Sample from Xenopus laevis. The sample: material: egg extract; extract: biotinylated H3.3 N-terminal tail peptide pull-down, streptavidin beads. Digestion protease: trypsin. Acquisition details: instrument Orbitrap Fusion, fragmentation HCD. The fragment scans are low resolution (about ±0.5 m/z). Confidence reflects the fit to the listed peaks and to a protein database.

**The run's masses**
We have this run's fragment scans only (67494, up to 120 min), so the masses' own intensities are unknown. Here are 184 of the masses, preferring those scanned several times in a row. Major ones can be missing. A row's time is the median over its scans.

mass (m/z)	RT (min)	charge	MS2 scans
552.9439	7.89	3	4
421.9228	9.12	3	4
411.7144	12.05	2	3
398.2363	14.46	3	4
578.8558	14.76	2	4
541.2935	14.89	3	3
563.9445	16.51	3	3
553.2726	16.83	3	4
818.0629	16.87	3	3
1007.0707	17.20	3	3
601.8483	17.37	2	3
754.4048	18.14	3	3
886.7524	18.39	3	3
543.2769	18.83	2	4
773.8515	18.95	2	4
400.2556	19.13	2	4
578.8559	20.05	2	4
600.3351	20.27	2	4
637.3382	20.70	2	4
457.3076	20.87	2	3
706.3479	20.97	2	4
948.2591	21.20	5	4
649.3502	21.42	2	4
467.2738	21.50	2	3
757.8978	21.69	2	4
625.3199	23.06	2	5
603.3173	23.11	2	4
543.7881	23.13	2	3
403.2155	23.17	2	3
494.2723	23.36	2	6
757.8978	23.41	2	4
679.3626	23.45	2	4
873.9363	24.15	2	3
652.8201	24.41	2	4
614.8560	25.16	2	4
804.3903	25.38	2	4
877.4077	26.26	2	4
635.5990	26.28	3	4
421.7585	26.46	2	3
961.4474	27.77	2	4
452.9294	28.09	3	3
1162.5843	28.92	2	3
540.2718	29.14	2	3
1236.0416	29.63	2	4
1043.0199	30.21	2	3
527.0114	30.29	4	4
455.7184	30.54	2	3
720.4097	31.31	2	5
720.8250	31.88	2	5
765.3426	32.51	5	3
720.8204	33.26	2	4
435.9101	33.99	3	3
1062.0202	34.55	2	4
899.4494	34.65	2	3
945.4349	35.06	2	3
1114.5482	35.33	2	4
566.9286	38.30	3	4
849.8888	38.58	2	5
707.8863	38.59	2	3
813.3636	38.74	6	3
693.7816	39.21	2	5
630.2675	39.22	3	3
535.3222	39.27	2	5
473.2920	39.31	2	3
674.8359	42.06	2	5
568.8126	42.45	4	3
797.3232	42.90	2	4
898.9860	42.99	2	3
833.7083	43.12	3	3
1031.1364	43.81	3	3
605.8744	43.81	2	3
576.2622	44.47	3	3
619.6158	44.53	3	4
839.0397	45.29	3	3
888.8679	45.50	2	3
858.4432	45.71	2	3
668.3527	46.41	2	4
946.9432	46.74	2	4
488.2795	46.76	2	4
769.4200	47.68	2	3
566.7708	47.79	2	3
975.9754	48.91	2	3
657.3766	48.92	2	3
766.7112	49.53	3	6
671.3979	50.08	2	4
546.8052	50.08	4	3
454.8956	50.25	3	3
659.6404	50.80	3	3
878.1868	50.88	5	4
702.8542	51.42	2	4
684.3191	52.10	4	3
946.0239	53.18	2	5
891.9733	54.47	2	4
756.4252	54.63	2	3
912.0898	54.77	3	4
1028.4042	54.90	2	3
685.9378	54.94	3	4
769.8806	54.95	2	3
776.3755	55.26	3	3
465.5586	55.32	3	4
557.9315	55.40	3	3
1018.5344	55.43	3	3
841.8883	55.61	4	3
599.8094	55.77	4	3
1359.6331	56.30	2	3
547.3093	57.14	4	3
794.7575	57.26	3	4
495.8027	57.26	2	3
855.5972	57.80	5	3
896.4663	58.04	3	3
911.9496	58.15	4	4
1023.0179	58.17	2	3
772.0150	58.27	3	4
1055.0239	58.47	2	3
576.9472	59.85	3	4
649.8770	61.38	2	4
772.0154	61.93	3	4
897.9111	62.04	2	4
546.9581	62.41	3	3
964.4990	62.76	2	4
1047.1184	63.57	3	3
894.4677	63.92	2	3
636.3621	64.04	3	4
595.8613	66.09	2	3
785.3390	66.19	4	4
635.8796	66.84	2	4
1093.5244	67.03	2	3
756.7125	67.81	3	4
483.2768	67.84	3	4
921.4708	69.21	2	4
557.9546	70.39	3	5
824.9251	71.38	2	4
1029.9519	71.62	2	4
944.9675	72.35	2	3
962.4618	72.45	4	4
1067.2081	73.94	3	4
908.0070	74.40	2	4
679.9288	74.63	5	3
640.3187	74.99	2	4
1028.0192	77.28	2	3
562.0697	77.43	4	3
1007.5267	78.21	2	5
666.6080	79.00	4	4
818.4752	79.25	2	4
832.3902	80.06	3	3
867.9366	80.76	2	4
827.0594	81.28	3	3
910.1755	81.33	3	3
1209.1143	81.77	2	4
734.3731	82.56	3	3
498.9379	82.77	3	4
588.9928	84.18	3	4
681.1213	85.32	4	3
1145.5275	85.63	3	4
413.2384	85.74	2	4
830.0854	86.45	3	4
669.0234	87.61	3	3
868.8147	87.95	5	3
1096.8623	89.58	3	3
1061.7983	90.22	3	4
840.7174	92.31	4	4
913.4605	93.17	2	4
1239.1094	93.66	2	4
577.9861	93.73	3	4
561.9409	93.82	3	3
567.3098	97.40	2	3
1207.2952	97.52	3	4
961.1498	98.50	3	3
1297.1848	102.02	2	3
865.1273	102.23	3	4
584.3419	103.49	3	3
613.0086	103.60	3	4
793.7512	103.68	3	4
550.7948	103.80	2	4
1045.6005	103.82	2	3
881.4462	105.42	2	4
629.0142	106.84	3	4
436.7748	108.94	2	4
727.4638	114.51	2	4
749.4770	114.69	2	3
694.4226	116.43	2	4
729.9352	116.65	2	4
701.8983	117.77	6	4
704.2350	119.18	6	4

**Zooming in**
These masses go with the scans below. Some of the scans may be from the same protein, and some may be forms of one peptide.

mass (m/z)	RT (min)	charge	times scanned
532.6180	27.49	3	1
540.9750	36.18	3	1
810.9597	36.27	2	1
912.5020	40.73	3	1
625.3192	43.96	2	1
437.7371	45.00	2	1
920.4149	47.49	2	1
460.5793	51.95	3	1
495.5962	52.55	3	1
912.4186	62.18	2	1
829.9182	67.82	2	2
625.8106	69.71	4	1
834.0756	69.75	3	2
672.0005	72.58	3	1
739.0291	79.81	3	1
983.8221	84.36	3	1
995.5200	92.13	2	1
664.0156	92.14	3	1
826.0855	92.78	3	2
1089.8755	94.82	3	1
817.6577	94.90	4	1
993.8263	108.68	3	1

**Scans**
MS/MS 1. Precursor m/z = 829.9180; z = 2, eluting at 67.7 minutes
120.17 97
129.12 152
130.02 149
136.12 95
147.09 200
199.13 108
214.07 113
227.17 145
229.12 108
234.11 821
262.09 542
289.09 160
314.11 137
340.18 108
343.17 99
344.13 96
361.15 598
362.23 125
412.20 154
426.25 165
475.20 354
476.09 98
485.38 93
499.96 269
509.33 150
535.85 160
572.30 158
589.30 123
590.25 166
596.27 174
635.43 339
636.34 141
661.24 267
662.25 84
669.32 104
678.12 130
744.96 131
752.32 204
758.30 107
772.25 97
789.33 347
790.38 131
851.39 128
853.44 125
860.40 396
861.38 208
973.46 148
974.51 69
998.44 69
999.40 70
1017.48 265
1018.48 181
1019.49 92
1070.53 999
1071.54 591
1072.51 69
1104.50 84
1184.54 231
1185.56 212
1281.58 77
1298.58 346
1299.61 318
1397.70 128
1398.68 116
Sequences that fit: {"NFVNNPLAQADWAAK": "99%"}
Annotation:
120.17 97 Imm-F
129.12 152 y1-H2O
130.02 149 ?
136.12 95 ?
147.09 200 y1
199.13 108 ?
214.07 113 ?
227.17 145 ?
229.12 108 ?
234.11 821 a2
262.09 542 b2
289.09 160 y3
314.11 137 ?
340.18 108 ?
343.17 99 b3-H2O
344.13 96 ?
361.15 598 b3
362.23 125 b3 iso1
412.20 154 ?
426.25 165 ?
475.20 354 y4 or b4
476.09 98 ?
485.38 93 ?
499.96 269 ?
509.33 150 ?
535.85 160 y10 2+
572.30 158 b5-NH3 or y5-H2O
589.30 123 b5
590.25 166 y5
596.27 174 ?
635.43 339 ?
636.34 141 ?
661.24 267 y6
662.25 84 y6 iso1
669.32 104 b6-NH3
678.12 130 ?
744.96 131 ?
752.32 204 ?
758.30 107 ?
772.25 97 ?
789.33 347 y7
790.38 131 y7 iso1
851.39 128 ?
853.44 125 b8-NH3
860.40 396 y8
861.38 208 y8 iso1
973.46 148 y9
974.51 69 y9 iso1
998.44 69 b9
999.40 70 ?
1017.48 265 ?
1018.48 181 ?
1019.49 92 ?
1070.53 999 y10
1071.54 591 y10 iso1
1072.51 69 ?
1104.50 84 ?
1184.54 231 y11 or b11
1185.56 212 ?
1281.58 77 y12-NH3
1298.58 346 y12
1299.61 318 y12 iso1
1397.70 128 y13
1398.68 116 y13 iso1

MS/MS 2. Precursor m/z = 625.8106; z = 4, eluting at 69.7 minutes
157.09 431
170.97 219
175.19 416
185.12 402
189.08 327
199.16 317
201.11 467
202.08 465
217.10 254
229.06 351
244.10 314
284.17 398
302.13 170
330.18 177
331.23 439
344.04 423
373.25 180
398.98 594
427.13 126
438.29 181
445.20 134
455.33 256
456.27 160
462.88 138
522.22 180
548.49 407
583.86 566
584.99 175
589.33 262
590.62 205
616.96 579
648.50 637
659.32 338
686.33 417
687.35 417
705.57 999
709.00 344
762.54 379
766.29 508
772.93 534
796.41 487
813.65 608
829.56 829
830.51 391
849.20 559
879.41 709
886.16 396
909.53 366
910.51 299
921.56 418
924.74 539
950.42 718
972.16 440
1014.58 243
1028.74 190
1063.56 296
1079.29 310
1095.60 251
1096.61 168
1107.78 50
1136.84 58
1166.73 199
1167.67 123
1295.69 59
Sequences that fit: {"VEDMSELACLNEASVLHNLKER": "99%"}
Annotation:
157.09 431 y1-H2O
170.97 219 ?
175.19 416 y1
185.12 402 ?
189.08 327 ?
199.16 317 ?
201.11 467 a2
202.08 465 ?
217.10 254 y3 2+
229.06 351 b2
244.10 314 ?
284.17 398 ?
302.13 170 ?
330.18 177 y5 2+
331.23 439 ?
344.04 423 b3
373.25 180 ?
398.98 594 ?
427.13 126 ?
438.29 181 b8 2+
445.20 134 ?
455.33 256 y7 2+
456.27 160 ?
462.88 138 ?
522.22 180 ?
548.49 407 y9 2+
583.86 566 y10 2+
584.99 175 ?
589.33 262 ?
590.62 205 ?
616.96 579 ?
648.50 637 y11 2+
659.32 338 y5
686.33 417 ?
687.35 417 ?
705.57 999 y12 2+
709.00 344 ?
762.54 379 ?
766.29 508 ?
772.93 534 ?
796.41 487 y6
813.65 608 y14 2+
829.56 829 ?
830.51 391 ?
849.20 559 y15 2+
879.41 709 ?
886.16 396 ?
909.53 366 y7
910.51 299 ?
921.56 418 b17 2+
924.74 539 ?
950.42 718 ?
972.16 440 ?
1014.58 243 ?
1028.74 190 ?
1063.56 296 ?
1079.29 310 y19 2+
1095.60 251 y9
1096.61 168 y9 iso1
1107.78 50 ?
1136.84 58 y20 2+
1166.73 199 y10
1167.67 123 y10 iso1
1295.69 59 y11

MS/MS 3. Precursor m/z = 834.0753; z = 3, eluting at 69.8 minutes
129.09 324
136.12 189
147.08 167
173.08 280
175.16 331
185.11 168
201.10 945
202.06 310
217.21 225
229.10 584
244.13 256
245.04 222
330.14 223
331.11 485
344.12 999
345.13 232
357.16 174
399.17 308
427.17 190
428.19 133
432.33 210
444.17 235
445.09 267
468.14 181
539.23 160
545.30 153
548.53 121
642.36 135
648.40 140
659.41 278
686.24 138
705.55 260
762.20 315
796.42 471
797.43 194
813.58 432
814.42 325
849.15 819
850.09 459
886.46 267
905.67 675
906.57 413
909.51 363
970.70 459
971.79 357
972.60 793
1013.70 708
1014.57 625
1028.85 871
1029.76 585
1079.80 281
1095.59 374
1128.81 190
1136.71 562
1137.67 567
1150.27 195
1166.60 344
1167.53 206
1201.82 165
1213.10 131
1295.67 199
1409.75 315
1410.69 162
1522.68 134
The same neutral mass as scan 2, in a different charge state and at about the same time. The peaks in common include scan 2's y9 2+, y10, y11, y11 2+, y12 2+, y14 2+, y15 2+ and y20 2+.
Sequences that fit: {"VEDMSELACLNEASVLHNLKER": "99%"}
Annotation:
129.09 324 ?
136.12 189 ?
147.08 167 ?
173.08 280 ?
175.16 331 y1
185.11 168 ?
201.10 945 a2
202.06 310 ?
217.21 225 ?
229.10 584 b2
244.13 256 ?
245.04 222 ?
330.14 223 y5 2+
331.11 485 ?
344.12 999 b3
345.13 232 ?
357.16 174 ?
399.17 308 ?
427.17 190 ?
428.19 133 ?
432.33 210 y3
444.17 235 ?
445.09 267 ?
468.14 181 ?
539.23 160 ?
545.30 153 y4
548.53 121 y9 2+
642.36 135 y5-NH3
648.40 140 y11 2+
659.41 278 y5
686.24 138 ?
705.55 260 y12 2+
762.20 315 y13 2+
796.42 471 y6
797.43 194 y6 iso1
813.58 432 y14 2+
814.42 325 ?
849.15 819 y15 2+
850.09 459 ?
886.46 267 ?
905.67 675 y16 2+
906.57 413 ?
909.51 363 y7
970.70 459 ?
971.79 357 ?
972.60 793 ?
1013.70 708 y18 2+
1014.57 625 ?
1028.85 871 ?
1029.76 585 ?
1079.80 281 ?
1095.59 374 y9
1128.81 190 ?
1136.71 562 y20 2+
1137.67 567 ?
1150.27 195 ?
1166.60 344 y10
1167.53 206 y10 iso1
1201.82 165 ?
1213.10 131 ?
1295.67 199 y11
1409.75 315 y12
1410.69 162 y12 iso1
1522.68 134 y13

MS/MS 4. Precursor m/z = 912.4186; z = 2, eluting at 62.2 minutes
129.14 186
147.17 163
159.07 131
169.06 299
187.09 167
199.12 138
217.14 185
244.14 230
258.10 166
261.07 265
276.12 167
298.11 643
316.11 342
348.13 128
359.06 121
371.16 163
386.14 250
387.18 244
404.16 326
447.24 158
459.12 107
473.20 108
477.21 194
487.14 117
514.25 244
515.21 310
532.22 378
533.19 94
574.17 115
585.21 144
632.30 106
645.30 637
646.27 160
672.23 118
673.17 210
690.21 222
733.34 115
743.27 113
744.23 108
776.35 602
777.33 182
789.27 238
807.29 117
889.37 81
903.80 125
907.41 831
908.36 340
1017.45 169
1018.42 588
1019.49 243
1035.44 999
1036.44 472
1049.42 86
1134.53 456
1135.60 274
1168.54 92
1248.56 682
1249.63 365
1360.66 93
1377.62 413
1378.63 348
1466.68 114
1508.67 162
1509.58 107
Sequences that fit: {"VSEMENVQMMLQQEK": "99%"}
Annotation:
129.14 186 y1-H2O
147.17 163 y1
159.07 131 a2
169.06 299 b2-H2O
187.09 167 b2
199.12 138 ?
217.14 185 ?
244.14 230 ?
258.10 166 y2-H2O
261.07 265 ?
276.12 167 y2
298.11 643 b3-H2O
316.11 342 b3
348.13 128 ?
359.06 121 ?
371.16 163 ?
386.14 250 y3-H2O
387.18 244 ?
404.16 326 y3
447.24 158 b4
459.12 107 ?
473.20 108 ?
477.21 194 ?
487.14 117 ?
514.25 244 y4-H2O
515.21 310 y4-NH3
532.22 378 y4
533.19 94 y4 iso1
574.17 115 ?
585.21 144 ?
632.30 106 ?
645.30 637 y5
646.27 160 y5 iso1
672.23 118 b6-H2O
673.17 210 b6-NH3
690.21 222 b6
733.34 115 ?
743.27 113 ?
744.23 108 ?
776.35 602 y6
777.33 182 y6 iso1
789.27 238 b7
807.29 117 ?
889.37 81 y7-H2O or a8
903.80 125 ?
907.41 831 y7
908.36 340 y7 iso1
1017.45 169 y8-H2O
1018.42 588 y8-NH3
1019.49 243 y8-NH3 iso1
1035.44 999 y8
1036.44 472 y8 iso1
1049.42 86 ?
1134.53 456 y9
1135.60 274 y9 iso1
1168.54 92 ?
1248.56 682 y10
1249.63 365 y10 iso1
1360.66 93 y11-NH3
1377.62 413 y11
1378.63 348 y11 iso1
1466.68 114 ?
1508.67 162 y12
1509.58 107 y12 iso1

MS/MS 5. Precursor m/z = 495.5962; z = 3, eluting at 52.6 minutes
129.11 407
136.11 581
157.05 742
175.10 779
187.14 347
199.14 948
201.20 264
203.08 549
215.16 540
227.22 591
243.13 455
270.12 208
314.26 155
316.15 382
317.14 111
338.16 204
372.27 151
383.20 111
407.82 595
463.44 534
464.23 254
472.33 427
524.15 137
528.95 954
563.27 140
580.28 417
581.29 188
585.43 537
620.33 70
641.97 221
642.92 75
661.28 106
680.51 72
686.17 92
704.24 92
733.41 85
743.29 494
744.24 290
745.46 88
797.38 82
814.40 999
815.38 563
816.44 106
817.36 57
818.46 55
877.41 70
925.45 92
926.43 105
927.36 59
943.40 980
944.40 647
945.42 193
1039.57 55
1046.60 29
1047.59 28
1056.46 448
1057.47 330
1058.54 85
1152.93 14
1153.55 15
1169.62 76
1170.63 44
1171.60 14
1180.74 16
Sequences that fit: {"SDLLLEAYNKYR": "99%"}
Annotation:
129.11 407 ?
136.11 581 Imm-Y
157.05 742 y1-H2O
175.10 779 y1
187.14 347 ?
199.14 948 ?
201.20 264 ?
203.08 549 b2
215.16 540 ?
227.22 591 ?
243.13 455 ?
270.12 208 ?
314.26 155 ?
316.15 382 b3
317.14 111 ?
338.16 204 y2
372.27 151 ?
383.20 111 ?
407.82 595 y6 2+
463.44 534 ?
464.23 254 ?
472.33 427 y7 2+
524.15 137 ?
528.95 954 y8 2+
563.27 140 y4-NH3
580.28 417 y4
581.29 188 y4 iso1
585.43 537 y9 2+
620.33 70 ?
641.97 221 y10 2+
642.92 75 ?
661.28 106 ?
680.51 72 ?
686.17 92 ?
704.24 92 ?
733.41 85 ?
743.29 494 y5
744.24 290 y5 iso1
745.46 88 ?
797.38 82 y6-NH3
814.40 999 y6
815.38 563 y6 iso1
816.44 106 ?
817.36 57 ?
818.46 55 ?
877.41 70 a8
925.45 92 y7-H2O
926.43 105 y7-NH3
927.36 59 y7-NH3 iso1
943.40 980 y7
944.40 647 y7 iso1
945.42 193 ?
1039.57 55 y8-NH3
1046.60 29 ?
1047.59 28 ?
1056.46 448 y8
1057.47 330 y8 iso1
1058.54 85 ?
1152.93 14 ?
1153.55 15 ?
1169.62 76 y9
1170.63 44 y9 iso1
1171.60 14 ?
1180.74 16 ?

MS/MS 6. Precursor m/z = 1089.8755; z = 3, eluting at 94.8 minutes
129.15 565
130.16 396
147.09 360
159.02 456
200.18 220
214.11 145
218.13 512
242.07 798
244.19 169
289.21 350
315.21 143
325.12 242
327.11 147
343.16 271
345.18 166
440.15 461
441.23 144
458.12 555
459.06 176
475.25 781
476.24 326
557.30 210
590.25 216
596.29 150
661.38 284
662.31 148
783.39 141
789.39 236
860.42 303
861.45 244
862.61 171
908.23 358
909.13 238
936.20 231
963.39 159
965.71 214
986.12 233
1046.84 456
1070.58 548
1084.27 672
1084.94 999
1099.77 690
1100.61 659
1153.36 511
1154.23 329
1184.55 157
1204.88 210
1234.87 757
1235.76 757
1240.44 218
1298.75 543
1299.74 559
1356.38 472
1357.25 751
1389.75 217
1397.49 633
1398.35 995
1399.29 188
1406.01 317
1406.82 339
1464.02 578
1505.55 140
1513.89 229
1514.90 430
Relative to scan 1, this peptide measures about 1608.78 Da heavier. Shared peaks include scan 1's y1, y3, y5, y6, y7, y8 and y10.
Sequences that fit: {"(+42.01)-AQTDVDKYLYVDRNFVNNPLAQADWAAK": "99%"}
Annotation:
129.15 565 y1-H2O
130.16 396 ?
147.09 360 y1
159.02 456 Imm-W
200.18 220 y2-H2O
214.11 145 a2
218.13 512 y2
242.07 798 b2
244.19 169 ?
289.21 350 y3
315.21 143 a3
325.12 242 b3-H2O
327.11 147 ?
343.16 271 b3
345.18 166 ?
440.15 461 b4-H2O
441.23 144 b4-H2O iso1
458.12 555 b4
459.06 176 b4 iso1
475.25 781 y4
476.24 326 y4 iso1
557.30 210 b5
590.25 216 y5
596.29 150 ?
661.38 284 y6
662.31 148 y6 iso1
783.39 141 b7-NH3
789.39 236 y7
860.42 303 y8
861.45 244 ?
862.61 171 ?
908.23 358 y16 2+
909.13 238 ?
936.20 231 b15 2+
963.39 159 b8
965.71 214 y17 2+
986.12 233 ?
1046.84 456 ?
1070.58 548 y10
1084.27 672 ?
1084.94 999 ?
1099.77 690 b18 2+
1100.61 659 ?
1153.36 511 y20 2+
1154.23 329 ?
1184.55 157 y11
1204.88 210 b20 2+
1234.87 757 y21 2+
1235.76 757 ?
1240.44 218 b21 2+
1298.75 543 y22 2+ or y12
1299.74 559 ?
1356.38 472 y23 2+
1357.25 751 ?
1389.75 217 ?
1397.49 633 b24 2+
1398.35 995 ?
1399.29 188 ?
1406.01 317 y24 2+
1406.82 339 ?
1464.02 578 ?
1505.55 140 ?
1513.89 229 y26 2+
1514.90 430 ?

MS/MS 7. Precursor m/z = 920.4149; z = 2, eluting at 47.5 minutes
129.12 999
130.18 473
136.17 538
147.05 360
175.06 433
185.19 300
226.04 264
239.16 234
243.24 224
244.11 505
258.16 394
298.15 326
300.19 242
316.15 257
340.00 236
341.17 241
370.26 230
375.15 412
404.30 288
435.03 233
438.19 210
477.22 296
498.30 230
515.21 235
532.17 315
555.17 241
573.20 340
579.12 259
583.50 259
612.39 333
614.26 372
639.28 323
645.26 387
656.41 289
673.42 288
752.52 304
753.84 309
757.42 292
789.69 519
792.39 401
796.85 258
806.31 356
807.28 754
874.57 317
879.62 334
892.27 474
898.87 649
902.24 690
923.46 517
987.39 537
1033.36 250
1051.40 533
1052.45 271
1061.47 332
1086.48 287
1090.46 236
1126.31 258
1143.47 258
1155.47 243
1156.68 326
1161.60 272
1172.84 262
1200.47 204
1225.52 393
Compared with scan 4, the neutral mass is about 15.99 Da heavier. The peaks in common include that scan's b3, y1, y3, y4 and y5. Shifted by that mass: that scan's y6 to 792.39, y7 to 923.46, y8 to 1051.40.
Sequences that fit: {"VSEMENVQMM(+15.99)LQQEK": "90%", "VSEMENVQM(+15.99)MLQQEK": "5%"}
Annotation, taking the likeliest candidate:
129.12 999 y1-H2O
130.18 473 ?
136.17 538 ?
147.05 360 y1
175.06 433 ?
185.19 300 ?
226.04 264 ?
239.16 234 ?
243.24 224 ?
244.11 505 ?
258.16 394 ?
298.15 326 b3-H2O
300.19 242 ?
316.15 257 b3
340.00 236 ?
341.17 241 ?
370.26 230 ?
375.15 412 ?
404.30 288 y3
435.03 233 ?
438.19 210 ?
477.22 296 ?
498.30 230 ?
515.21 235 y4-NH3
532.17 315 y4
555.17 241 ?
573.20 340 ?
579.12 259 ?
583.50 259 ?
612.39 333 ?
614.26 372 ?
639.28 323 ?
645.26 387 y5
656.41 289 ?
673.42 288 b6-NH3
752.52 304 ?
753.84 309 ?
757.42 292 ?
789.69 519 ?
792.39 401 y6
796.85 258 ?
806.31 356 ?
807.28 754 ?
874.57 317 ?
879.62 334 ?
892.27 474 ?
898.87 649 ?
902.24 690 ?
923.46 517 y7
987.39 537 ?
1033.36 250 y8-H2O
1051.40 533 y8
1052.45 271 y8 iso1
1061.47 332 ?
1086.48 287 ?
1090.46 236 ?
1126.31 258 ?
1143.47 258 ?
1155.47 243 ?
1156.68 326 ?
1161.60 272 ?
1172.84 262 ?
1200.47 204 ?
1225.52 393 ?

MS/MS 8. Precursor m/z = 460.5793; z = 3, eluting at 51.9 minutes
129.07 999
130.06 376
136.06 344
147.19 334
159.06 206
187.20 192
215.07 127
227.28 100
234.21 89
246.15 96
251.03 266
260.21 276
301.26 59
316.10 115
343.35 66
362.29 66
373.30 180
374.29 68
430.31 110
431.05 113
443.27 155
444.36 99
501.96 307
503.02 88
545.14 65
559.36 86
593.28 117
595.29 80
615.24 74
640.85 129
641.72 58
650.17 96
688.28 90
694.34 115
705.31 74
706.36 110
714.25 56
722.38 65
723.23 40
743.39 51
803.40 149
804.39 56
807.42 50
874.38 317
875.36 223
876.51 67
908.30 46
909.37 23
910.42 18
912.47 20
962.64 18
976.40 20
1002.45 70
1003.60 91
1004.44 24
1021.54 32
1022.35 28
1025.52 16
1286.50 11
Sequences that fit: {"VDYKADEWLLK": "99%"}
Annotation:
129.07 999 y1-H2O
130.06 376 ?
136.06 344 Imm-Y
147.19 334 y1
159.06 206 Imm-W
187.20 192 a2 or y3 2+
215.07 127 b2
227.28 100 ?
234.21 89 ?
246.15 96 ?
251.03 266 ?
260.21 276 y2
301.26 59 ?
316.10 115 ?
343.35 66 ?
362.29 66 ?
373.30 180 y3
374.29 68 ?
430.31 110 ?
431.05 113 ?
443.27 155 ?
444.36 99 ?
501.96 307 y8 2+
503.02 88 ?
545.14 65 ?
559.36 86 y4
593.28 117 ?
595.29 80 ?
615.24 74 ?
640.85 129 y10 2+
641.72 58 ?
650.17 96 ?
688.28 90 y5
694.34 115 ?
705.31 74 ?
706.36 110 ?
714.25 56 ?
722.38 65 ?
723.23 40 ?
743.39 51 ?
803.40 149 y6
804.39 56 y6 iso1
807.42 50 ?
874.38 317 y7
875.36 223 y7 iso1
876.51 67 ?
908.30 46 ?
909.37 23 ?
910.42 18 ?
912.47 20 ?
962.64 18 ?
976.40 20 ?
1002.45 70 y8
1003.60 91 ?
1004.44 24 ?
1021.54 32 ?
1022.35 28 ?
1025.52 16 ?
1286.50 11 ?

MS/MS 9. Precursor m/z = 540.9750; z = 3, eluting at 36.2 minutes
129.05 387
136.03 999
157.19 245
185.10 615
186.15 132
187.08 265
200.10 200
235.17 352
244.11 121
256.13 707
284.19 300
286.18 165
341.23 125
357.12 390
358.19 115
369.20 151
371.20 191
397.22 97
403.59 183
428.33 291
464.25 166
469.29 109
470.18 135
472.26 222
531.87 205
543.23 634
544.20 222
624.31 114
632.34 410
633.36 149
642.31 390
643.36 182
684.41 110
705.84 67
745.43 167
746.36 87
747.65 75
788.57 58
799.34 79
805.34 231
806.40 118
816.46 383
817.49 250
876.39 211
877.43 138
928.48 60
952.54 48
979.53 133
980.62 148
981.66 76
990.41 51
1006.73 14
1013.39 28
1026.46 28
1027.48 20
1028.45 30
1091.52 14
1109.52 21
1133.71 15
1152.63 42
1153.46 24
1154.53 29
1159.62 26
Sequences that fit: {"KVIQYLAYVATSHK": "99%"}
Annotation:
129.05 387 y1-H2O
136.03 999 Imm-Y
157.19 245 ?
185.10 615 ?
186.15 132 ?
187.08 265 ?
200.10 200 a2
235.17 352 b4 2+
244.11 121 ?
256.13 707 ?
284.19 300 y2
286.18 165 ?
341.23 125 b3
357.12 390 ?
358.19 115 ?
369.20 151 ?
371.20 191 y3
397.22 97 ?
403.59 183 y7 2+
428.33 291 ?
464.25 166 ?
469.29 109 b4
470.18 135 ?
472.26 222 y4
531.87 205 ?
543.23 634 y5
544.20 222 y5 iso1
624.31 114 y6-H2O
632.34 410 b5
633.36 149 b5 iso1
642.31 390 y6
643.36 182 y6 iso1
684.41 110 ?
705.84 67 ?
745.43 167 b6
746.36 87 b6 iso1
747.65 75 ?
788.57 58 ?
799.34 79 ?
805.34 231 y7
806.40 118 y7 iso1
816.46 383 b7
817.49 250 b7 iso1
876.39 211 y8
877.43 138 y8 iso1
928.48 60 ?
952.54 48 ?
979.53 133 b8
980.62 148 ?
981.66 76 ?
990.41 51 ?
1006.73 14 ?
1013.39 28 ?
1026.46 28 ?
1027.48 20 ?
1028.45 30 ?
1091.52 14 ?
1109.52 21 ?
1133.71 15 ?
1152.63 42 y10
1153.46 24 y10 iso1
1154.53 29 ?
1159.62 26 ?

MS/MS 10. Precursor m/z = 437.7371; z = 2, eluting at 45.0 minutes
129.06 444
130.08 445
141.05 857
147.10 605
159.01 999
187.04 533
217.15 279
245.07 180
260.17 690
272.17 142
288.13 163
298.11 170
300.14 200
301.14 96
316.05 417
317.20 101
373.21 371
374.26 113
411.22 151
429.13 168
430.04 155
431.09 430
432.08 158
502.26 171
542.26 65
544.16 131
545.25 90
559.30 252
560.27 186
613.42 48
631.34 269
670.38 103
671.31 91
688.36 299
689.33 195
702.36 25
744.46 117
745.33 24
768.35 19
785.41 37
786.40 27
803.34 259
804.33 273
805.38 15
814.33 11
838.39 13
Against scan 8, the neutral mass is about 505.26 Da lighter. Recurring here: that scan's y1, y2, y3, y4, y5 and y6.
Sequences that fit: {"ADEWLLK": "99%"}
Annotation:
129.06 444 y1-H2O
130.08 445 y1-NH3
141.05 857 ?
147.10 605 y1
159.01 999 ?
187.04 533 b2
217.15 279 ?
245.07 180 ?
260.17 690 y2
272.17 142 ?
288.13 163 a3
298.11 170 b3-H2O
300.14 200 ?
301.14 96 ?
316.05 417 b3
317.20 101 ?
373.21 371 y3
374.26 113 y3 iso1
411.22 151 ?
429.13 168 ?
430.04 155 ?
431.09 430 ?
432.08 158 ?
502.26 171 b4
542.26 65 y4-NH3
544.16 131 ?
545.25 90 ?
559.30 252 y4
560.27 186 ?
613.42 48 ?
631.34 269 ?
670.38 103 y5-H2O
671.31 91 ?
688.36 299 y5
689.33 195 ?
702.36 25 ?
744.46 117 ?
745.33 24 ?
768.35 19 ?
785.41 37 y6-H2O
786.40 27 ?
803.34 259 y6
804.33 273 ?
805.38 15 ?
814.33 11 ?
838.39 13 ?

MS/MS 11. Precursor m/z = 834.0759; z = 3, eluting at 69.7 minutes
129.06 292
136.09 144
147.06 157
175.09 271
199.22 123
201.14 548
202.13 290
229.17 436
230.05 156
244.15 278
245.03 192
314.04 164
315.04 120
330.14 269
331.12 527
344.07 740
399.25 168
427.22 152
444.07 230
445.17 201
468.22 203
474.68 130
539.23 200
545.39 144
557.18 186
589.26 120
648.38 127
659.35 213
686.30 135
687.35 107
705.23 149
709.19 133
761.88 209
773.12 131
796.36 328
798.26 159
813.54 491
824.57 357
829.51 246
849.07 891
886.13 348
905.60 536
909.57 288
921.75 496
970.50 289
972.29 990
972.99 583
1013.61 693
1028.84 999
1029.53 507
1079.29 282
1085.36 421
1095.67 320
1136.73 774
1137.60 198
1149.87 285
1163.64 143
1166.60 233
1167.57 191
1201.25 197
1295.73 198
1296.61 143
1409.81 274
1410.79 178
The same precursor as scan 3 and at about the same time. Recurring here: that scan's y12, y12 2+, y13 2+, y14 2+, y15 2+, y16 2+, y18 2+ and y20 2+.
Sequences that fit: {"VEDMSELACLNEASVLHNLKER": "99%"}
Annotation:
129.06 292 ?
136.09 144 ?
147.06 157 ?
175.09 271 y1
199.22 123 ?
201.14 548 a2
202.13 290 ?
229.17 436 b2
230.05 156 ?
244.15 278 ?
245.03 192 ?
314.04 164 ?
315.04 120 ?
330.14 269 y5 2+
331.12 527 ?
344.07 740 b3
399.25 168 ?
427.22 152 ?
444.07 230 ?
445.17 201 ?
468.22 203 ?
474.68 130 ?
539.23 200 ?
545.39 144 y4
557.18 186 ?
589.26 120 ?
648.38 127 y11 2+
659.35 213 y5
686.30 135 ?
687.35 107 ?
705.23 149 y12 2+
709.19 133 ?
761.88 209 y13 2+
773.12 131 ?
796.36 328 b15 2+ or y6
798.26 159 ?
813.54 491 y14 2+
824.57 357 ?
829.51 246 ?
849.07 891 y15 2+
886.13 348 ?
905.60 536 y16 2+
909.57 288 y7
921.75 496 b17 2+
970.50 289 ?
972.29 990 ?
972.99 583 ?
1013.61 693 y18 2+
1028.84 999 ?
1029.53 507 ?
1079.29 282 y19 2+
1085.36 421 ?
1095.67 320 y9
1136.73 774 y20 2+
1137.60 198 ?
1149.87 285 ?
1163.64 143 b21 2+
1166.60 233 y10
1167.57 191 y10 iso1
1201.25 197 y21 2+
1295.73 198 y11
1296.61 143 y11 iso1
1409.81 274 y12
1410.79 178 y12 iso1

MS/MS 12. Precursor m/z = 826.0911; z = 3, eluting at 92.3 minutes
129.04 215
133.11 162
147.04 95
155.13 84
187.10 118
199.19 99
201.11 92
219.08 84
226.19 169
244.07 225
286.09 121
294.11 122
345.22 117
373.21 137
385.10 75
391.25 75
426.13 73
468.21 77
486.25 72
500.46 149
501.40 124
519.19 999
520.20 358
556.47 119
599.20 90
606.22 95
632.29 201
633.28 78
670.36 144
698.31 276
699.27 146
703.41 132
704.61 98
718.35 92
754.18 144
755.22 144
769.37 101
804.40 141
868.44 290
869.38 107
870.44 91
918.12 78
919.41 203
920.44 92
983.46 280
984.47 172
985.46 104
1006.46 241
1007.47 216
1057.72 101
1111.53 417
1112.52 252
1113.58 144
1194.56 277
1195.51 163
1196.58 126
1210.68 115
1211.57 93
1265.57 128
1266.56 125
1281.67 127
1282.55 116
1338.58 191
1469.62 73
Sequences that fit: {"DVDRIVGLDQVAGMSDTALPGAFK as its M+1 isotope": "99%"}
Annotation:
129.04 215 y1-H2O
133.11 162 ?
147.04 95 y1
155.13 84 ?
187.10 118 a2
199.19 99 ?
201.11 92 ?
219.08 84 ?
226.19 169 ?
244.07 225 b4 2+
286.09 121 ?
294.11 122 y2
345.22 117 ?
373.21 137 ?
385.10 75 ?
391.25 75 ?
426.13 73 ?
468.21 77 b4-H2O
486.25 72 b4
500.46 149 ?
501.40 124 ?
519.19 999 y5
520.20 358 y5 iso1
556.47 119 b10 2+
599.20 90 b5
606.22 95 b11 2+
632.29 201 y6
633.28 78 ?
670.36 144 ?
698.31 276 b6
699.27 146 b6 iso1
703.41 132 y7
704.61 98 ?
718.35 92 ?
754.18 144 ?
755.22 144 b7
769.37 101 ?
804.40 141 y8
868.44 290 b8
869.38 107 b8 iso1
870.44 91 ?
918.12 78 ?
919.41 203 y9
920.44 92 y9 iso1
983.46 280 b9
984.47 172 b9 iso1
985.46 104 ?
1006.46 241 y10
1007.47 216 ?
1057.72 101 ?
1111.53 417 b10
1112.52 252 b10 iso1
1113.58 144 ?
1194.56 277 y12
1195.51 163 y12 iso1
1196.58 126 ?
1210.68 115 b11
1211.57 93 b11 iso1
1265.57 128 y13
1266.56 125 y13 iso1
1281.67 127 b12
1282.55 116 b12 iso1
1338.58 191 b13
1469.62 73 b14

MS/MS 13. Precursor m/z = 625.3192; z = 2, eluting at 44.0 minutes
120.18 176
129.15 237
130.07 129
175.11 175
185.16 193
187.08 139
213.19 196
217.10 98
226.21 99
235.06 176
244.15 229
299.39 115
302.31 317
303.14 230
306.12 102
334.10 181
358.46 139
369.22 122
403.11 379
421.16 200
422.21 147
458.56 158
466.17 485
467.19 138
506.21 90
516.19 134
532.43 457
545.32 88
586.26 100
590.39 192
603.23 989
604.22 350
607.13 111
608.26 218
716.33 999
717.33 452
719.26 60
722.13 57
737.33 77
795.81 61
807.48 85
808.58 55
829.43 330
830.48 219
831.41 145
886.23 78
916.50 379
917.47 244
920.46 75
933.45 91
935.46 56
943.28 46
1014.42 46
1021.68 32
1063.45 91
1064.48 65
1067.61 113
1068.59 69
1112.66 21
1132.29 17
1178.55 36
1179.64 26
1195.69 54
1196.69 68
Sequences that fit: {"ADFSIIHYAGR": "99%"}
Annotation:
120.18 176 Imm-F
129.15 237 ?
130.07 129 ?
175.11 175 y1
185.16 193 ?
187.08 139 b2
213.19 196 ?
217.10 98 ?
226.21 99 ?
235.06 176 ?
244.15 229 ?
299.39 115 ?
302.31 317 y5 2+
303.14 230 y3
306.12 102 a3
334.10 181 b3
358.46 139 ?
369.22 122 ?
403.11 379 b4-H2O
421.16 200 b4
422.21 147 ?
458.56 158 ?
466.17 485 y4
467.19 138 y4 iso1
506.21 90 a5
516.19 134 b5-H2O
532.43 457 y9 2+
545.32 88 ?
586.26 100 y5-NH3
590.39 192 ?
603.23 989 y5
604.22 350 y5 iso1
607.13 111 ?
608.26 218 ?
716.33 999 y6
717.33 452 y6 iso1
719.26 60 ?
722.13 57 ?
737.33 77 ?
795.81 61 ?
807.48 85 ?
808.58 55 ?
829.43 330 y7
830.48 219 y7 iso1
831.41 145 ?
886.23 78 ?
916.50 379 y8
917.47 244 y8 iso1
920.46 75 ?
933.45 91 ?
935.46 56 ?
943.28 46 ?
1014.42 46 ?
1021.68 32 ?
1063.45 91 y9
1064.48 65 y9 iso1
1067.61 113 ?
1068.59 69 ?
1112.66 21 ?
1132.29 17 ?
1178.55 36 y10
1179.64 26 y10 iso1
1195.69 54 ?
1196.69 68 ?

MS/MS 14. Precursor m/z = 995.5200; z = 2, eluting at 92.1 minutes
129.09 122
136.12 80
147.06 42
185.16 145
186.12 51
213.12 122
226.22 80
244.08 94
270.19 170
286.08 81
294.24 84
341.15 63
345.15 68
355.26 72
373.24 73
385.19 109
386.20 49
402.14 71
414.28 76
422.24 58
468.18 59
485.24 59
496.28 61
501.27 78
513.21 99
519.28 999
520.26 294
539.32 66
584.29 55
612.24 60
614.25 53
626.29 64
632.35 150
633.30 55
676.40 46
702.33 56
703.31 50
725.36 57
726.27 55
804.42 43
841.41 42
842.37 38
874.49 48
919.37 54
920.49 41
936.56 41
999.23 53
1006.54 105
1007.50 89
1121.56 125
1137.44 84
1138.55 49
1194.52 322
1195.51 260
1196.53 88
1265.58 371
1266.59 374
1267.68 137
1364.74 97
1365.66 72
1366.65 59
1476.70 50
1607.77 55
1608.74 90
Sequences that fit: {"IVGLDQVAGMSDTALPGAFK": "99%"}
Annotation:
129.09 122 y1-H2O
136.12 80 ?
147.06 42 y1
185.16 145 a2
186.12 51 ?
213.12 122 b2
226.22 80 ?
244.08 94 ?
270.19 170 b3
286.08 81 ?
294.24 84 y2
341.15 63 ?
345.15 68 ?
355.26 72 a4
373.24 73 ?
385.19 109 ?
386.20 49 ?
402.14 71 ?
414.28 76 ?
422.24 58 y4
468.18 59 ?
485.24 59 ?
496.28 61 ?
501.27 78 y5-H2O
513.21 99 ?
519.28 999 y5
520.26 294 y5 iso1
539.32 66 ?
584.29 55 ?
612.24 60 ?
614.25 53 ?
626.29 64 b6
632.35 150 y6
633.30 55 ?
676.40 46 ?
702.33 56 ?
703.31 50 ?
725.36 57 b7
726.27 55 ?
804.42 43 y8
841.41 42 ?
842.37 38 ?
874.49 48 ?
919.37 54 y9
920.49 41 y9 iso1
936.56 41 ?
999.23 53 ?
1006.54 105 y10
1007.50 89 ?
1121.56 125 ?
1137.44 84 y11
1138.55 49 y11 iso1
1194.52 322 y12
1195.51 260 y12 iso1
1196.53 88 ?
1265.58 371 y13
1266.59 374 ?
1267.68 137 ?
1364.74 97 y14
1365.66 72 y14 iso1
1366.65 59 ?
1476.70 50 ?
1607.77 55 ?
1608.74 90 b17-NH3

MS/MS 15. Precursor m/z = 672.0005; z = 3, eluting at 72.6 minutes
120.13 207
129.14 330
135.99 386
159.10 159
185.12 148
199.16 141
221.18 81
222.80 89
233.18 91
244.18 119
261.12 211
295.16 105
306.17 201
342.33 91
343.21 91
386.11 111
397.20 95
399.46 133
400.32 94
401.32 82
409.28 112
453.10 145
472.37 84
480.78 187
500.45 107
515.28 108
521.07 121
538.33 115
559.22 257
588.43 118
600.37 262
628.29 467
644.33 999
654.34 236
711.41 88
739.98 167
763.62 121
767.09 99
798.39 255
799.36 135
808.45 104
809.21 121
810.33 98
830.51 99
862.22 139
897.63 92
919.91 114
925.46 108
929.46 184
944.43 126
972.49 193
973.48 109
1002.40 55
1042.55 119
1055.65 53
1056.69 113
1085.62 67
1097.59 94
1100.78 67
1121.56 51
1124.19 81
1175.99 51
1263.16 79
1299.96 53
Sequences that fit: {"TFHIFYYLMSGAGEHLK": "95%"}
Annotation:
120.13 207 Imm-F
129.14 330 y1-H2O
135.99 386 Imm-Y
159.10 159 ?
185.12 148 ?
199.16 141 y3 2+
221.18 81 a2
222.80 89 ?
233.18 91 ?
244.18 119 ?
261.12 211 ?
295.16 105 ?
306.17 201 ?
342.33 91 ?
343.21 91 ?
386.11 111 b3
397.20 95 y3
399.46 133 ?
400.32 94 ?
401.32 82 ?
409.28 112 ?
453.10 145 ?
472.37 84 ?
480.78 187 ?
500.45 107 ?
515.28 108 ?
521.07 121 ?
538.33 115 ?
559.22 257 ?
588.43 118 ?
600.37 262 ?
628.29 467 b5-H2O
644.33 999 ?
654.34 236 y6
711.41 88 y7
739.98 167 ?
763.62 121 ?
767.09 99 ?
798.39 255 y8
799.36 135 y8 iso1
808.45 104 ?
809.21 121 b14 2+ or b6
810.33 98 ?
830.51 99 ?
862.22 139 ?
897.63 92 ?
919.91 114 ?
925.46 108 b16-H2O 2+
929.46 184 y9
944.43 126 a7
972.49 193 b7
973.48 109 b7 iso1
1002.40 55 ?
1042.55 119 y10
1055.65 53 ?
1056.69 113 ?
1085.62 67 b8
1097.59 94 ?
1100.78 67 ?
1121.56 51 ?
1124.19 81 ?
1175.99 51 ?
1263.16 79 ?
1299.96 53 ?

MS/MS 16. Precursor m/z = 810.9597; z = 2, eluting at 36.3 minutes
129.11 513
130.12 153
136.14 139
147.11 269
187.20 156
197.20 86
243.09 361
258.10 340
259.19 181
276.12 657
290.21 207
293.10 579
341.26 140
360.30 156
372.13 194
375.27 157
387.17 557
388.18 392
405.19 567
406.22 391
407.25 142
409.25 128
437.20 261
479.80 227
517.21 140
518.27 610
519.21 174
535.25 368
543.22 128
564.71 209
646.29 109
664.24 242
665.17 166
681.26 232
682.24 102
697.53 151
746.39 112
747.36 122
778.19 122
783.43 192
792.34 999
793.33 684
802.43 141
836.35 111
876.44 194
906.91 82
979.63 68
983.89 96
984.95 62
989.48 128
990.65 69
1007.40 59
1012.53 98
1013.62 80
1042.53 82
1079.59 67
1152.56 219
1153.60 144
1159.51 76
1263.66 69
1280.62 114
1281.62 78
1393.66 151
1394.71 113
The same neutral mass as scan 9, at another charge and at about the same time. Recurring here: that scan's b3, b8, y5, y8 and y10.
Sequences that fit: {"KVIQYLAYVATSHK": "90%"}
Annotation:
129.11 513 y1-H2O
130.12 153 ?
136.14 139 Imm-Y
147.11 269 y1
187.20 156 ?
197.20 86 ?
243.09 361 ?
258.10 340 ?
259.19 181 ?
276.12 657 ?
290.21 207 ?
293.10 579 ?
341.26 140 b3
360.30 156 ?
372.13 194 ?
375.27 157 ?
387.17 557 ?
388.18 392 ?
405.19 567 ?
406.22 391 ?
407.25 142 ?
409.25 128 ?
437.20 261 ?
479.80 227 ?
517.21 140 ?
518.27 610 ?
519.21 174 ?
535.25 368 ?
543.22 128 y5
564.71 209 ?
646.29 109 ?
664.24 242 ?
665.17 166 ?
681.26 232 ?
682.24 102 ?
697.53 151 y12 2+
746.39 112 ?
747.36 122 ?
778.19 122 ?
783.43 192 ?
792.34 999 ?
793.33 684 ?
802.43 141 ?
836.35 111 ?
876.44 194 y8
906.91 82 ?
979.63 68 b8
983.89 96 ?
984.95 62 ?
989.48 128 y9
990.65 69 y9 iso1
1007.40 59 ?
1012.53 98 ?
1013.62 80 ?
1042.53 82 ?
1079.59 67 ?
1152.56 219 y10
1153.60 144 y10 iso1
1159.51 76 ?
1263.66 69 y11-NH3
1280.62 114 y11
1281.62 78 y11 iso1
1393.66 151 y12
1394.71 113 y12 iso1

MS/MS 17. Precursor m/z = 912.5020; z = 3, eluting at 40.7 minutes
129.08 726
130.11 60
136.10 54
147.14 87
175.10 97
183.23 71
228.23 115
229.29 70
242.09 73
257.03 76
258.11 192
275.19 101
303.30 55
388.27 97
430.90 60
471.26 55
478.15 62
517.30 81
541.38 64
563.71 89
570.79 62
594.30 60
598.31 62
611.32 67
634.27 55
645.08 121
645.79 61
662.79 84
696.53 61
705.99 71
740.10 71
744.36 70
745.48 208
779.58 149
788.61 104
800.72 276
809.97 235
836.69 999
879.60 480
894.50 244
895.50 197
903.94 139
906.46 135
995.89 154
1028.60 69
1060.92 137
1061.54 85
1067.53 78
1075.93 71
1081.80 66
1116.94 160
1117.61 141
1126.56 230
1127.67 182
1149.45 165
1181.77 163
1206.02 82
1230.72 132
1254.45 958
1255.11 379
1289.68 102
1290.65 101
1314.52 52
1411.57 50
Sequences that fit: {"VKPLLQANRFDEELHAKEVELQK as its M+1 isotope": "99%"}
Annotation:
129.08 726 y1-H2O
130.11 60 ?
136.10 54 ?
147.14 87 y1
175.10 97 ?
183.23 71 ?
228.23 115 b2
229.29 70 ?
242.09 73 ?
257.03 76 y2-H2O
258.11 192 y2-NH3
275.19 101 y2
303.30 55 ?
388.27 97 y3
430.90 60 ?
471.26 55 ?
478.15 62 ?
517.30 81 y4
541.38 64 y9 2+
563.71 89 ?
570.79 62 ?
594.30 60 ?
598.31 62 ?
611.32 67 ?
634.27 55 ?
645.08 121 ?
645.79 61 ?
662.79 84 y11 2+ or y16 3+
696.53 61 ?
705.99 71 ?
740.10 71 ?
744.36 70 ?
745.48 208 y6
779.58 149 ?
788.61 104 ?
800.72 276 ?
809.97 235 ?
836.69 999 y21 3+
879.60 480 y22 3+
894.50 244 ?
895.50 197 ?
903.94 139 ?
906.46 135 p-H2O 3+
995.89 154 b17 2+
1028.60 69 y17 2+
1060.92 137 ?
1061.54 85 ?
1067.53 78 ?
1075.93 71 ?
1081.80 66 y9
1116.94 160 ?
1117.61 141 ?
1126.56 230 ?
1127.67 182 ?
1149.45 165 y19 2+
1181.77 163 ?
1206.02 82 y20 2+
1230.72 132 b21 2+
1254.45 958 y21 2+
1255.11 379 ?
1289.68 102 ?
1290.65 101 ?
1314.52 52 ?
1411.57 50 ?

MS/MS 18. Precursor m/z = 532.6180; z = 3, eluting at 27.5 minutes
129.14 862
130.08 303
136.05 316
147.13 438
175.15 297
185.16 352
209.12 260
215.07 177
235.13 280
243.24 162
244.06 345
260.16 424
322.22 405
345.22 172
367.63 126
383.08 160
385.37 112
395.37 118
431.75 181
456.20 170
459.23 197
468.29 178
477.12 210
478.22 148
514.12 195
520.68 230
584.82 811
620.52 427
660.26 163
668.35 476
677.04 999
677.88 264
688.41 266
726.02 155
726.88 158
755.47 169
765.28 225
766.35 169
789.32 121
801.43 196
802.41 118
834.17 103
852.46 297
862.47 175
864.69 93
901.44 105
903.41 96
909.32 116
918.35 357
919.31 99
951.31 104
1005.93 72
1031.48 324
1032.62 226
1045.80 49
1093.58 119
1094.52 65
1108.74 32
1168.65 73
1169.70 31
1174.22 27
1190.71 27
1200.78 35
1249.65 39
Sequences that fit: {"SGVLAHLEEERDLK": "99%"}
Annotation:
129.14 862 y1-H2O
130.08 303 ?
136.05 316 ?
147.13 438 y1
175.15 297 ?
185.16 352 ?
209.12 260 ?
215.07 177 ?
235.13 280 ?
243.24 162 ?
244.06 345 b3
260.16 424 y2
322.22 405 ?
345.22 172 ?
367.63 126 ?
383.08 160 ?
385.37 112 ?
395.37 118 y6 2+ or b8-H2O 2+
431.75 181 ?
456.20 170 ?
459.23 197 ?
468.29 178 ?
477.12 210 ?
478.22 148 ?
514.12 195 ?
520.68 230 ?
584.82 811 y9 2+
620.52 427 y10 2+
660.26 163 ?
668.35 476 ?
677.04 999 y11 2+
677.88 264 ?
688.41 266 ?
726.02 155 ?
726.88 158 y12 2+
755.47 169 ?
765.28 225 ?
766.35 169 ?
789.32 121 y6
801.43 196 ?
802.41 118 ?
834.17 103 ?
852.46 297 ?
862.47 175 ?
864.69 93 ?
901.44 105 ?
903.41 96 ?
909.32 116 ?
918.35 357 y7
919.31 99 y7 iso1
951.31 104 ?
1005.93 72 ?
1031.48 324 y8
1032.62 226 y8 iso1
1045.80 49 ?
1093.58 119 ?
1094.52 65 ?
1108.74 32 ?
1168.65 73 y9
1169.70 31 y9 iso1
1174.22 27 ?
1190.71 27 ?
1200.78 35 ?
1249.65 39 ?

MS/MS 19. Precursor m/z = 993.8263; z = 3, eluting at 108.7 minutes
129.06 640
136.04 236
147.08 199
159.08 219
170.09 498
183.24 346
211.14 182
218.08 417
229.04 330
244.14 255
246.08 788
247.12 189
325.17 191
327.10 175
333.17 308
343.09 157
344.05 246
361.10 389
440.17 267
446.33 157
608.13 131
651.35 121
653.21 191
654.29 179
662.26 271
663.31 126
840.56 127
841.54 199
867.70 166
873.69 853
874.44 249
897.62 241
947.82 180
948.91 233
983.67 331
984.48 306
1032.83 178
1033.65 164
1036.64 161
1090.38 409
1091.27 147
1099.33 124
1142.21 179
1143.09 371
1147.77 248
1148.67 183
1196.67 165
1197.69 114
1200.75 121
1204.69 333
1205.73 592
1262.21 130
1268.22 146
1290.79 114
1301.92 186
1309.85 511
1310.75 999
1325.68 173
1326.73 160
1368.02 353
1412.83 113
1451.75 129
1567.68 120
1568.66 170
Sequences that fit: {"NMDPLNDNVATLLNQSSDKFVSELWK as its M+1 isotope": "98%"}
Annotation:
129.06 640 y1-H2O
136.04 236 ?
147.08 199 y1
159.08 219 Imm-W
170.09 498 ?
183.24 346 ?
211.14 182 ?
218.08 417 a2
229.04 330 b2-NH3
244.14 255 ?
246.08 788 b2
247.12 189 ?
325.17 191 ?
327.10 175 ?
333.17 308 y2
343.09 157 b3-H2O or b6 2+
344.05 246 b3-NH3
361.10 389 b3
440.17 267 b4-H2O
446.33 157 y3
608.13 131 ?
651.35 121 ?
653.21 191 ?
654.29 179 ?
662.26 271 y5
663.31 126 y5 iso1
840.56 127 ?
841.54 199 ?
867.70 166 ?
873.69 853 y23 3+
874.44 249 ?
897.62 241 y15 2+
947.82 180 y16 2+
948.91 233 ?
983.67 331 y17 2+
984.48 306 ?
1032.83 178 ?
1033.65 164 ?
1036.64 161 y8
1090.38 409 y19 2+
1091.27 147 ?
1099.33 124 ?
1142.21 179 ?
1143.09 371 ?
1147.77 248 y20 2+
1148.67 183 ?
1196.67 165 ?
1197.69 114 ?
1200.75 121 ?
1204.69 333 y21 2+
1205.73 592 ?
1262.21 130 ?
1268.22 146 ?
1290.79 114 ?
1301.92 186 ?
1309.85 511 y23 2+
1310.75 999 ?
1325.68 173 y11
1326.73 160 y11 iso1
1368.02 353 ?
1412.83 113 ?
1451.75 129 ?
1567.68 120 y13
1568.66 170 ?

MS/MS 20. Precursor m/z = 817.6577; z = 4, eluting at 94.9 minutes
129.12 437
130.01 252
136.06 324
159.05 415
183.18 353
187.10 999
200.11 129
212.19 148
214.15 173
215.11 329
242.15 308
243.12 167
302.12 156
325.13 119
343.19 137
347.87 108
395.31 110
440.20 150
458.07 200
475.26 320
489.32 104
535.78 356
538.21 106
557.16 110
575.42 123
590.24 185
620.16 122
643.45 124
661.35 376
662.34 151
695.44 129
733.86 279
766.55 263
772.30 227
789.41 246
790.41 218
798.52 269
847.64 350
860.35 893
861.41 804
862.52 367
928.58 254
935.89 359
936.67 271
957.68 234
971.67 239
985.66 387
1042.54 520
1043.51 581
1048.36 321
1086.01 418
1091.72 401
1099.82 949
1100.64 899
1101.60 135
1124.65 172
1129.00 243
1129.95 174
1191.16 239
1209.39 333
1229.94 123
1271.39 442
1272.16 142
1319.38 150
Same neutral mass as scan 6, in a different charge state and at about the same time. Recurring here: scan 6's b5, b15 2+, b18 2+, y4, y5, y6, y7 and y8.
Sequences that fit: {"(+42.01)-AQTDVDKYLYVDRNFVNNPLAQADWAAK": "99%"}
Annotation:
129.12 437 y1-H2O
130.01 252 ?
136.06 324 Imm-Y
159.05 415 Imm-W
183.18 353 ?
187.10 999 ?
200.11 129 y2-H2O
212.19 148 ?
214.15 173 a2
215.11 329 ?
242.15 308 b2
243.12 167 ?
302.12 156 ?
325.13 119 b3-H2O
343.19 137 b3
347.87 108 ?
395.31 110 y7 2+
440.20 150 b4-H2O
458.07 200 b4
475.26 320 y4
489.32 104 ?
535.78 356 y10 2+
538.21 106 ?
557.16 110 b5
575.42 123 b14 3+
590.24 185 y5
620.16 122 b10 2+
643.45 124 ?
661.35 376 y6
662.34 151 y6 iso1
695.44 129 b17 3+
733.86 279 ?
766.55 263 ?
772.30 227 y7-NH3 or a7
789.41 246 y7
790.41 218 ?
798.52 269 ?
847.64 350 ?
860.35 893 y8
861.41 804 ?
862.52 367 ?
928.58 254 ?
935.89 359 b15 2+
936.67 271 ?
957.68 234 ?
971.67 239 ?
985.66 387 b16 2+
1042.54 520 b17 2+
1043.51 581 ?
1048.36 321 ?
1086.01 418 ?
1091.72 401 ?
1099.82 949 b18 2+
1100.64 899 ?
1101.60 135 ?
1124.65 172 ?
1129.00 243 ?
1129.95 174 ?
1191.16 239 ?
1209.39 333 ?
1229.94 123 ?
1271.39 442 ?
1272.16 142 ?
1319.38 150 ?

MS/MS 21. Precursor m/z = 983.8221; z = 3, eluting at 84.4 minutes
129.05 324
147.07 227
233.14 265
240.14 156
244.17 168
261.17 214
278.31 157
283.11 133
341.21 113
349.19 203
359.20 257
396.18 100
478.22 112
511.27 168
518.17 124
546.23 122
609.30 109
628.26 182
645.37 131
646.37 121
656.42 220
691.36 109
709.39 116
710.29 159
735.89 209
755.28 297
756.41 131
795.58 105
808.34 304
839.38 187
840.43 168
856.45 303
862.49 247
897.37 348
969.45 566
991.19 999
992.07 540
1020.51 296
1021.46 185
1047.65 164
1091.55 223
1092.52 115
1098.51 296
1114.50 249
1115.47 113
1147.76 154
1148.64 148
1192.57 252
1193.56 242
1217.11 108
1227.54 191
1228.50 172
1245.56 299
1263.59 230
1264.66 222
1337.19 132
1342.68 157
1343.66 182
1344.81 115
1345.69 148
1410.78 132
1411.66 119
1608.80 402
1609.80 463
Sequences that fit: {"FLSNGHVTIPGQLDKDLFQETMEAMK": "99%"}
Annotation:
129.05 324 y1-H2O
147.07 227 y1
233.14 265 a2
240.14 156 ?
244.17 168 ?
261.17 214 b2
278.31 157 ?
283.11 133 ?
341.21 113 ?
349.19 203 y3
359.20 257 ?
396.18 100 ?
478.22 112 y4
511.27 168 ?
518.17 124 ?
546.23 122 ?
609.30 109 y5
628.26 182 ?
645.37 131 ?
646.37 121 ?
656.42 220 b6
691.36 109 ?
709.39 116 ?
710.29 159 y6
735.89 209 y12 2+
755.28 297 b7
756.41 131 b7 iso1
795.58 105 b15-H2O 2+
808.34 304 ?
839.38 187 y7
840.43 168 ?
856.45 303 b8
862.49 247 ?
897.37 348 y24 3+
969.45 566 b9
991.19 999 y17 2+
992.07 540 ?
1020.51 296 ?
1021.46 185 ?
1047.65 164 ?
1091.55 223 ?
1092.52 115 ?
1098.51 296 y19 2+
1114.50 249 y9
1115.47 113 y9 iso1
1147.76 154 y20 2+
1148.64 148 ?
1192.57 252 ?
1193.56 242 ?
1217.11 108 ?
1227.54 191 y10
1228.50 172 y10 iso1
1245.56 299 ?
1263.59 230 ?
1264.66 222 ?
1337.19 132 ?
1342.68 157 y11
1343.66 182 ?
1344.81 115 ?
1345.69 148 ?
1410.78 132 ?
1411.66 119 ?
1608.80 402 ?
1609.80 463 ?

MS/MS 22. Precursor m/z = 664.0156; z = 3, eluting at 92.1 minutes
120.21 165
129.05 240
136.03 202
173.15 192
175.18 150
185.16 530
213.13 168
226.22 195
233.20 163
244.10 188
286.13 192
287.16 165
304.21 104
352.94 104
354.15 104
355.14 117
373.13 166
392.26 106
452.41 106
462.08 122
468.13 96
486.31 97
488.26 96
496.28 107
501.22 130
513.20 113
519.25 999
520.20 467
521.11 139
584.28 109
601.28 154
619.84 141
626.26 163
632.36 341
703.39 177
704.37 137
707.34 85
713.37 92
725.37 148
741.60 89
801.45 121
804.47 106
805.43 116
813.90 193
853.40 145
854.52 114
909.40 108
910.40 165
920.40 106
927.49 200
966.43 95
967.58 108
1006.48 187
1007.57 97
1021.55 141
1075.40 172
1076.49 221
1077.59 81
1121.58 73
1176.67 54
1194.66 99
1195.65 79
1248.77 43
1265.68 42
Same neutral mass as scan 14, in a different charge state and at about the same time. The peaks in common include that scan's b6, b7, y5, y6, y8, y10, y12 and y13.
Sequences that fit: {"IVGLDQVAGMSDTALPGAFK": "99%"}
Annotation:
120.21 165 ?
129.05 240 y1-H2O
136.03 202 ?
173.15 192 ?
175.18 150 ?
185.16 530 a2
213.13 168 b2
226.22 195 ?
233.20 163 ?
244.10 188 ?
286.13 192 ?
287.16 165 ?
304.21 104 ?
352.94 104 ?
354.15 104 ?
355.14 117 ?
373.13 166 ?
392.26 106 ?
452.41 106 ?
462.08 122 ?
468.13 96 ?
486.31 97 ?
488.26 96 ?
496.28 107 ?
501.22 130 y5-H2O
513.20 113 ?
519.25 999 y5
520.20 467 y5 iso1
521.11 139 ?
584.28 109 ?
601.28 154 ?
619.84 141 ?
626.26 163 b6
632.36 341 y6
703.39 177 y7
704.37 137 ?
707.34 85 b7-H2O
713.37 92 ?
725.37 148 b7
741.60 89 ?
801.45 121 ?
804.47 106 y8
805.43 116 ?
813.90 193 b17 2+
853.40 145 b9
854.52 114 ?
909.40 108 ?
910.40 165 ?
920.40 106 ?
927.49 200 ?
966.43 95 b10-H2O
967.58 108 ?
1006.48 187 y10
1007.57 97 y10 iso1
1021.55 141 ?
1075.40 172 ?
1076.49 221 ?
1077.59 81 ?
1121.58 73 ?
1176.67 54 y12-H2O
1194.66 99 y12
1195.65 79 y12 iso1
1248.77 43 ?
1265.68 42 y13

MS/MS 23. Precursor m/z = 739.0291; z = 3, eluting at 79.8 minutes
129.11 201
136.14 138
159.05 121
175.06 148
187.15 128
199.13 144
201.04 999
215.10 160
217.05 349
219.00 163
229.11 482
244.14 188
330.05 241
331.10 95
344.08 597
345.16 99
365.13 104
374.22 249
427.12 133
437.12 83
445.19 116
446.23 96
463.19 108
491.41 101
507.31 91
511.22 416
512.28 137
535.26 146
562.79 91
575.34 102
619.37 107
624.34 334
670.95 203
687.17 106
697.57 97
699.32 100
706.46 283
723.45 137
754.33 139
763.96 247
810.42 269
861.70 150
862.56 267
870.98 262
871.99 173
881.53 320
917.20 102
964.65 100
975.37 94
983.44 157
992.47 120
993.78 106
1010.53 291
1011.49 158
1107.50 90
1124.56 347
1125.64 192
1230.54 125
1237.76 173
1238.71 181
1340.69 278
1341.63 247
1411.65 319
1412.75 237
Against scan 3, this peptide measures about 285.14 Da lighter. Recurring here: that scan's b2 and b3. Moved by the same mass: that scan's y5 to 374.22 (y3 here), y6 to 511.22 (y4 here), y7 to 624.34 (y5 here), y9 to 810.42 (y7 here), y10 to 881.53 (y8 here).
Sequences that fit: {"VEDMSELACLNEASVLHNLK": "99%"}
Annotation:
129.11 201 y1-H2O
136.14 138 ?
159.05 121 ?
175.06 148 ?
187.15 128 ?
199.13 144 ?
201.04 999 a2
215.10 160 ?
217.05 349 ?
219.00 163 ?
229.11 482 b2
244.14 188 ?
330.05 241 ?
331.10 95 ?
344.08 597 b3
345.16 99 ?
365.13 104 ?
374.22 249 y3
427.12 133 ?
437.12 83 ?
445.19 116 ?
446.23 96 ?
463.19 108 ?
491.41 101 ?
507.31 91 ?
511.22 416 y4
512.28 137 y4 iso1
535.26 146 ?
562.79 91 y10 2+
575.34 102 ?
619.37 107 y11 2+
624.34 334 y5
670.95 203 y12 2+
687.17 106 ?
697.57 97 ?
699.32 100 ?
706.46 283 ?
723.45 137 y6
754.33 139 ?
763.96 247 ?
810.42 269 y7
861.70 150 ?
862.56 267 ?
870.98 262 y16 2+
871.99 173 ?
881.53 320 y8
917.20 102 ?
964.65 100 ?
975.37 94 ?
983.44 157 ?
992.47 120 y9-H2O
993.78 106 ?
1010.53 291 y9
1011.49 158 y9 iso1
1107.50 90 y10-NH3
1124.56 347 y10
1125.64 192 y10 iso1
1230.54 125 ?
1237.76 173 y11
1238.71 181 ?
1340.69 278 y12
1341.63 247 y12 iso1
1411.65 319 y13
1412.75 237 y13 iso1

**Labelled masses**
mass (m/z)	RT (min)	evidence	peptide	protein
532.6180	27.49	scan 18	SGVLAHLEEERDLK	myh9.L
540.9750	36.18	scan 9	KVIQYLAYVATSHK	myh9.L
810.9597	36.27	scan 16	KVIQYLAYVATSHK	myh9.L
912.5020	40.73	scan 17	VKPLLQANRFDEELHAKEVELQK as its M+1 isotope	myh9.L
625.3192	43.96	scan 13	ADFSIIHYAGR	myh9.L
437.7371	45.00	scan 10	ADEWLLK	myh9.L
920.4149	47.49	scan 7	VSEMENVQMM(+15.99)LQQEK (site uncertain)	myh9.L
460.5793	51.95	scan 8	VDYKADEWLLK	myh9.L
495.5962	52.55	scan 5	SDLLLEAYNKYR	myh9.L
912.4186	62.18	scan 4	VSEMENVQMMLQQEK	myh9.L
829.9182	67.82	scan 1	NFVNNPLAQADWAAK	myh9.L
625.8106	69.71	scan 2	VEDMSELACLNEASVLHNLKER	myh9.L
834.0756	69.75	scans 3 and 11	VEDMSELACLNEASVLHNLKER	myh9.L
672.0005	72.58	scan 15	TFHIFYYLMSGAGEHLK	myh9.L
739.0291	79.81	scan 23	VEDMSELACLNEASVLHNLK	myh9.L
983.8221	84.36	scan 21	FLSNGHVTIPGQLDKDLFQETMEAMK	myh9.L
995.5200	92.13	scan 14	IVGLDQVAGMSDTALPGAFK	myh9.L
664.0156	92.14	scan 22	IVGLDQVAGMSDTALPGAFK	myh9.L
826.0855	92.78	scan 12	DVDRIVGLDQVAGMSDTALPGAFK as its M+1 isotope	myh9.L
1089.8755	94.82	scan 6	(+42.01)-AQTDVDKYLYVDRNFVNNPLAQADWAAK	myh9.L
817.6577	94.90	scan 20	(+42.01)-AQTDVDKYLYVDRNFVNNPLAQADWAAK	myh9.L
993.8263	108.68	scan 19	NMDPLNDNVATLLNQSSDKFVSELWK as its M+1 isotope	myh9.L

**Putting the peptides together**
- Scans 1, 2, 3, 4, 5, 6, 7, 8, 9, 10, 11, 12, 13, 14, 15, 16, 17, 18, 19, 20, 21, 22 and 23: 17 peptides of Myosin-9 (myh9.L, O93522). These scans cover residues 2-29, 83-104, 186-199, 273-327, 566-637, 765-778, 834-856 and 868-882 of its 1964 residues.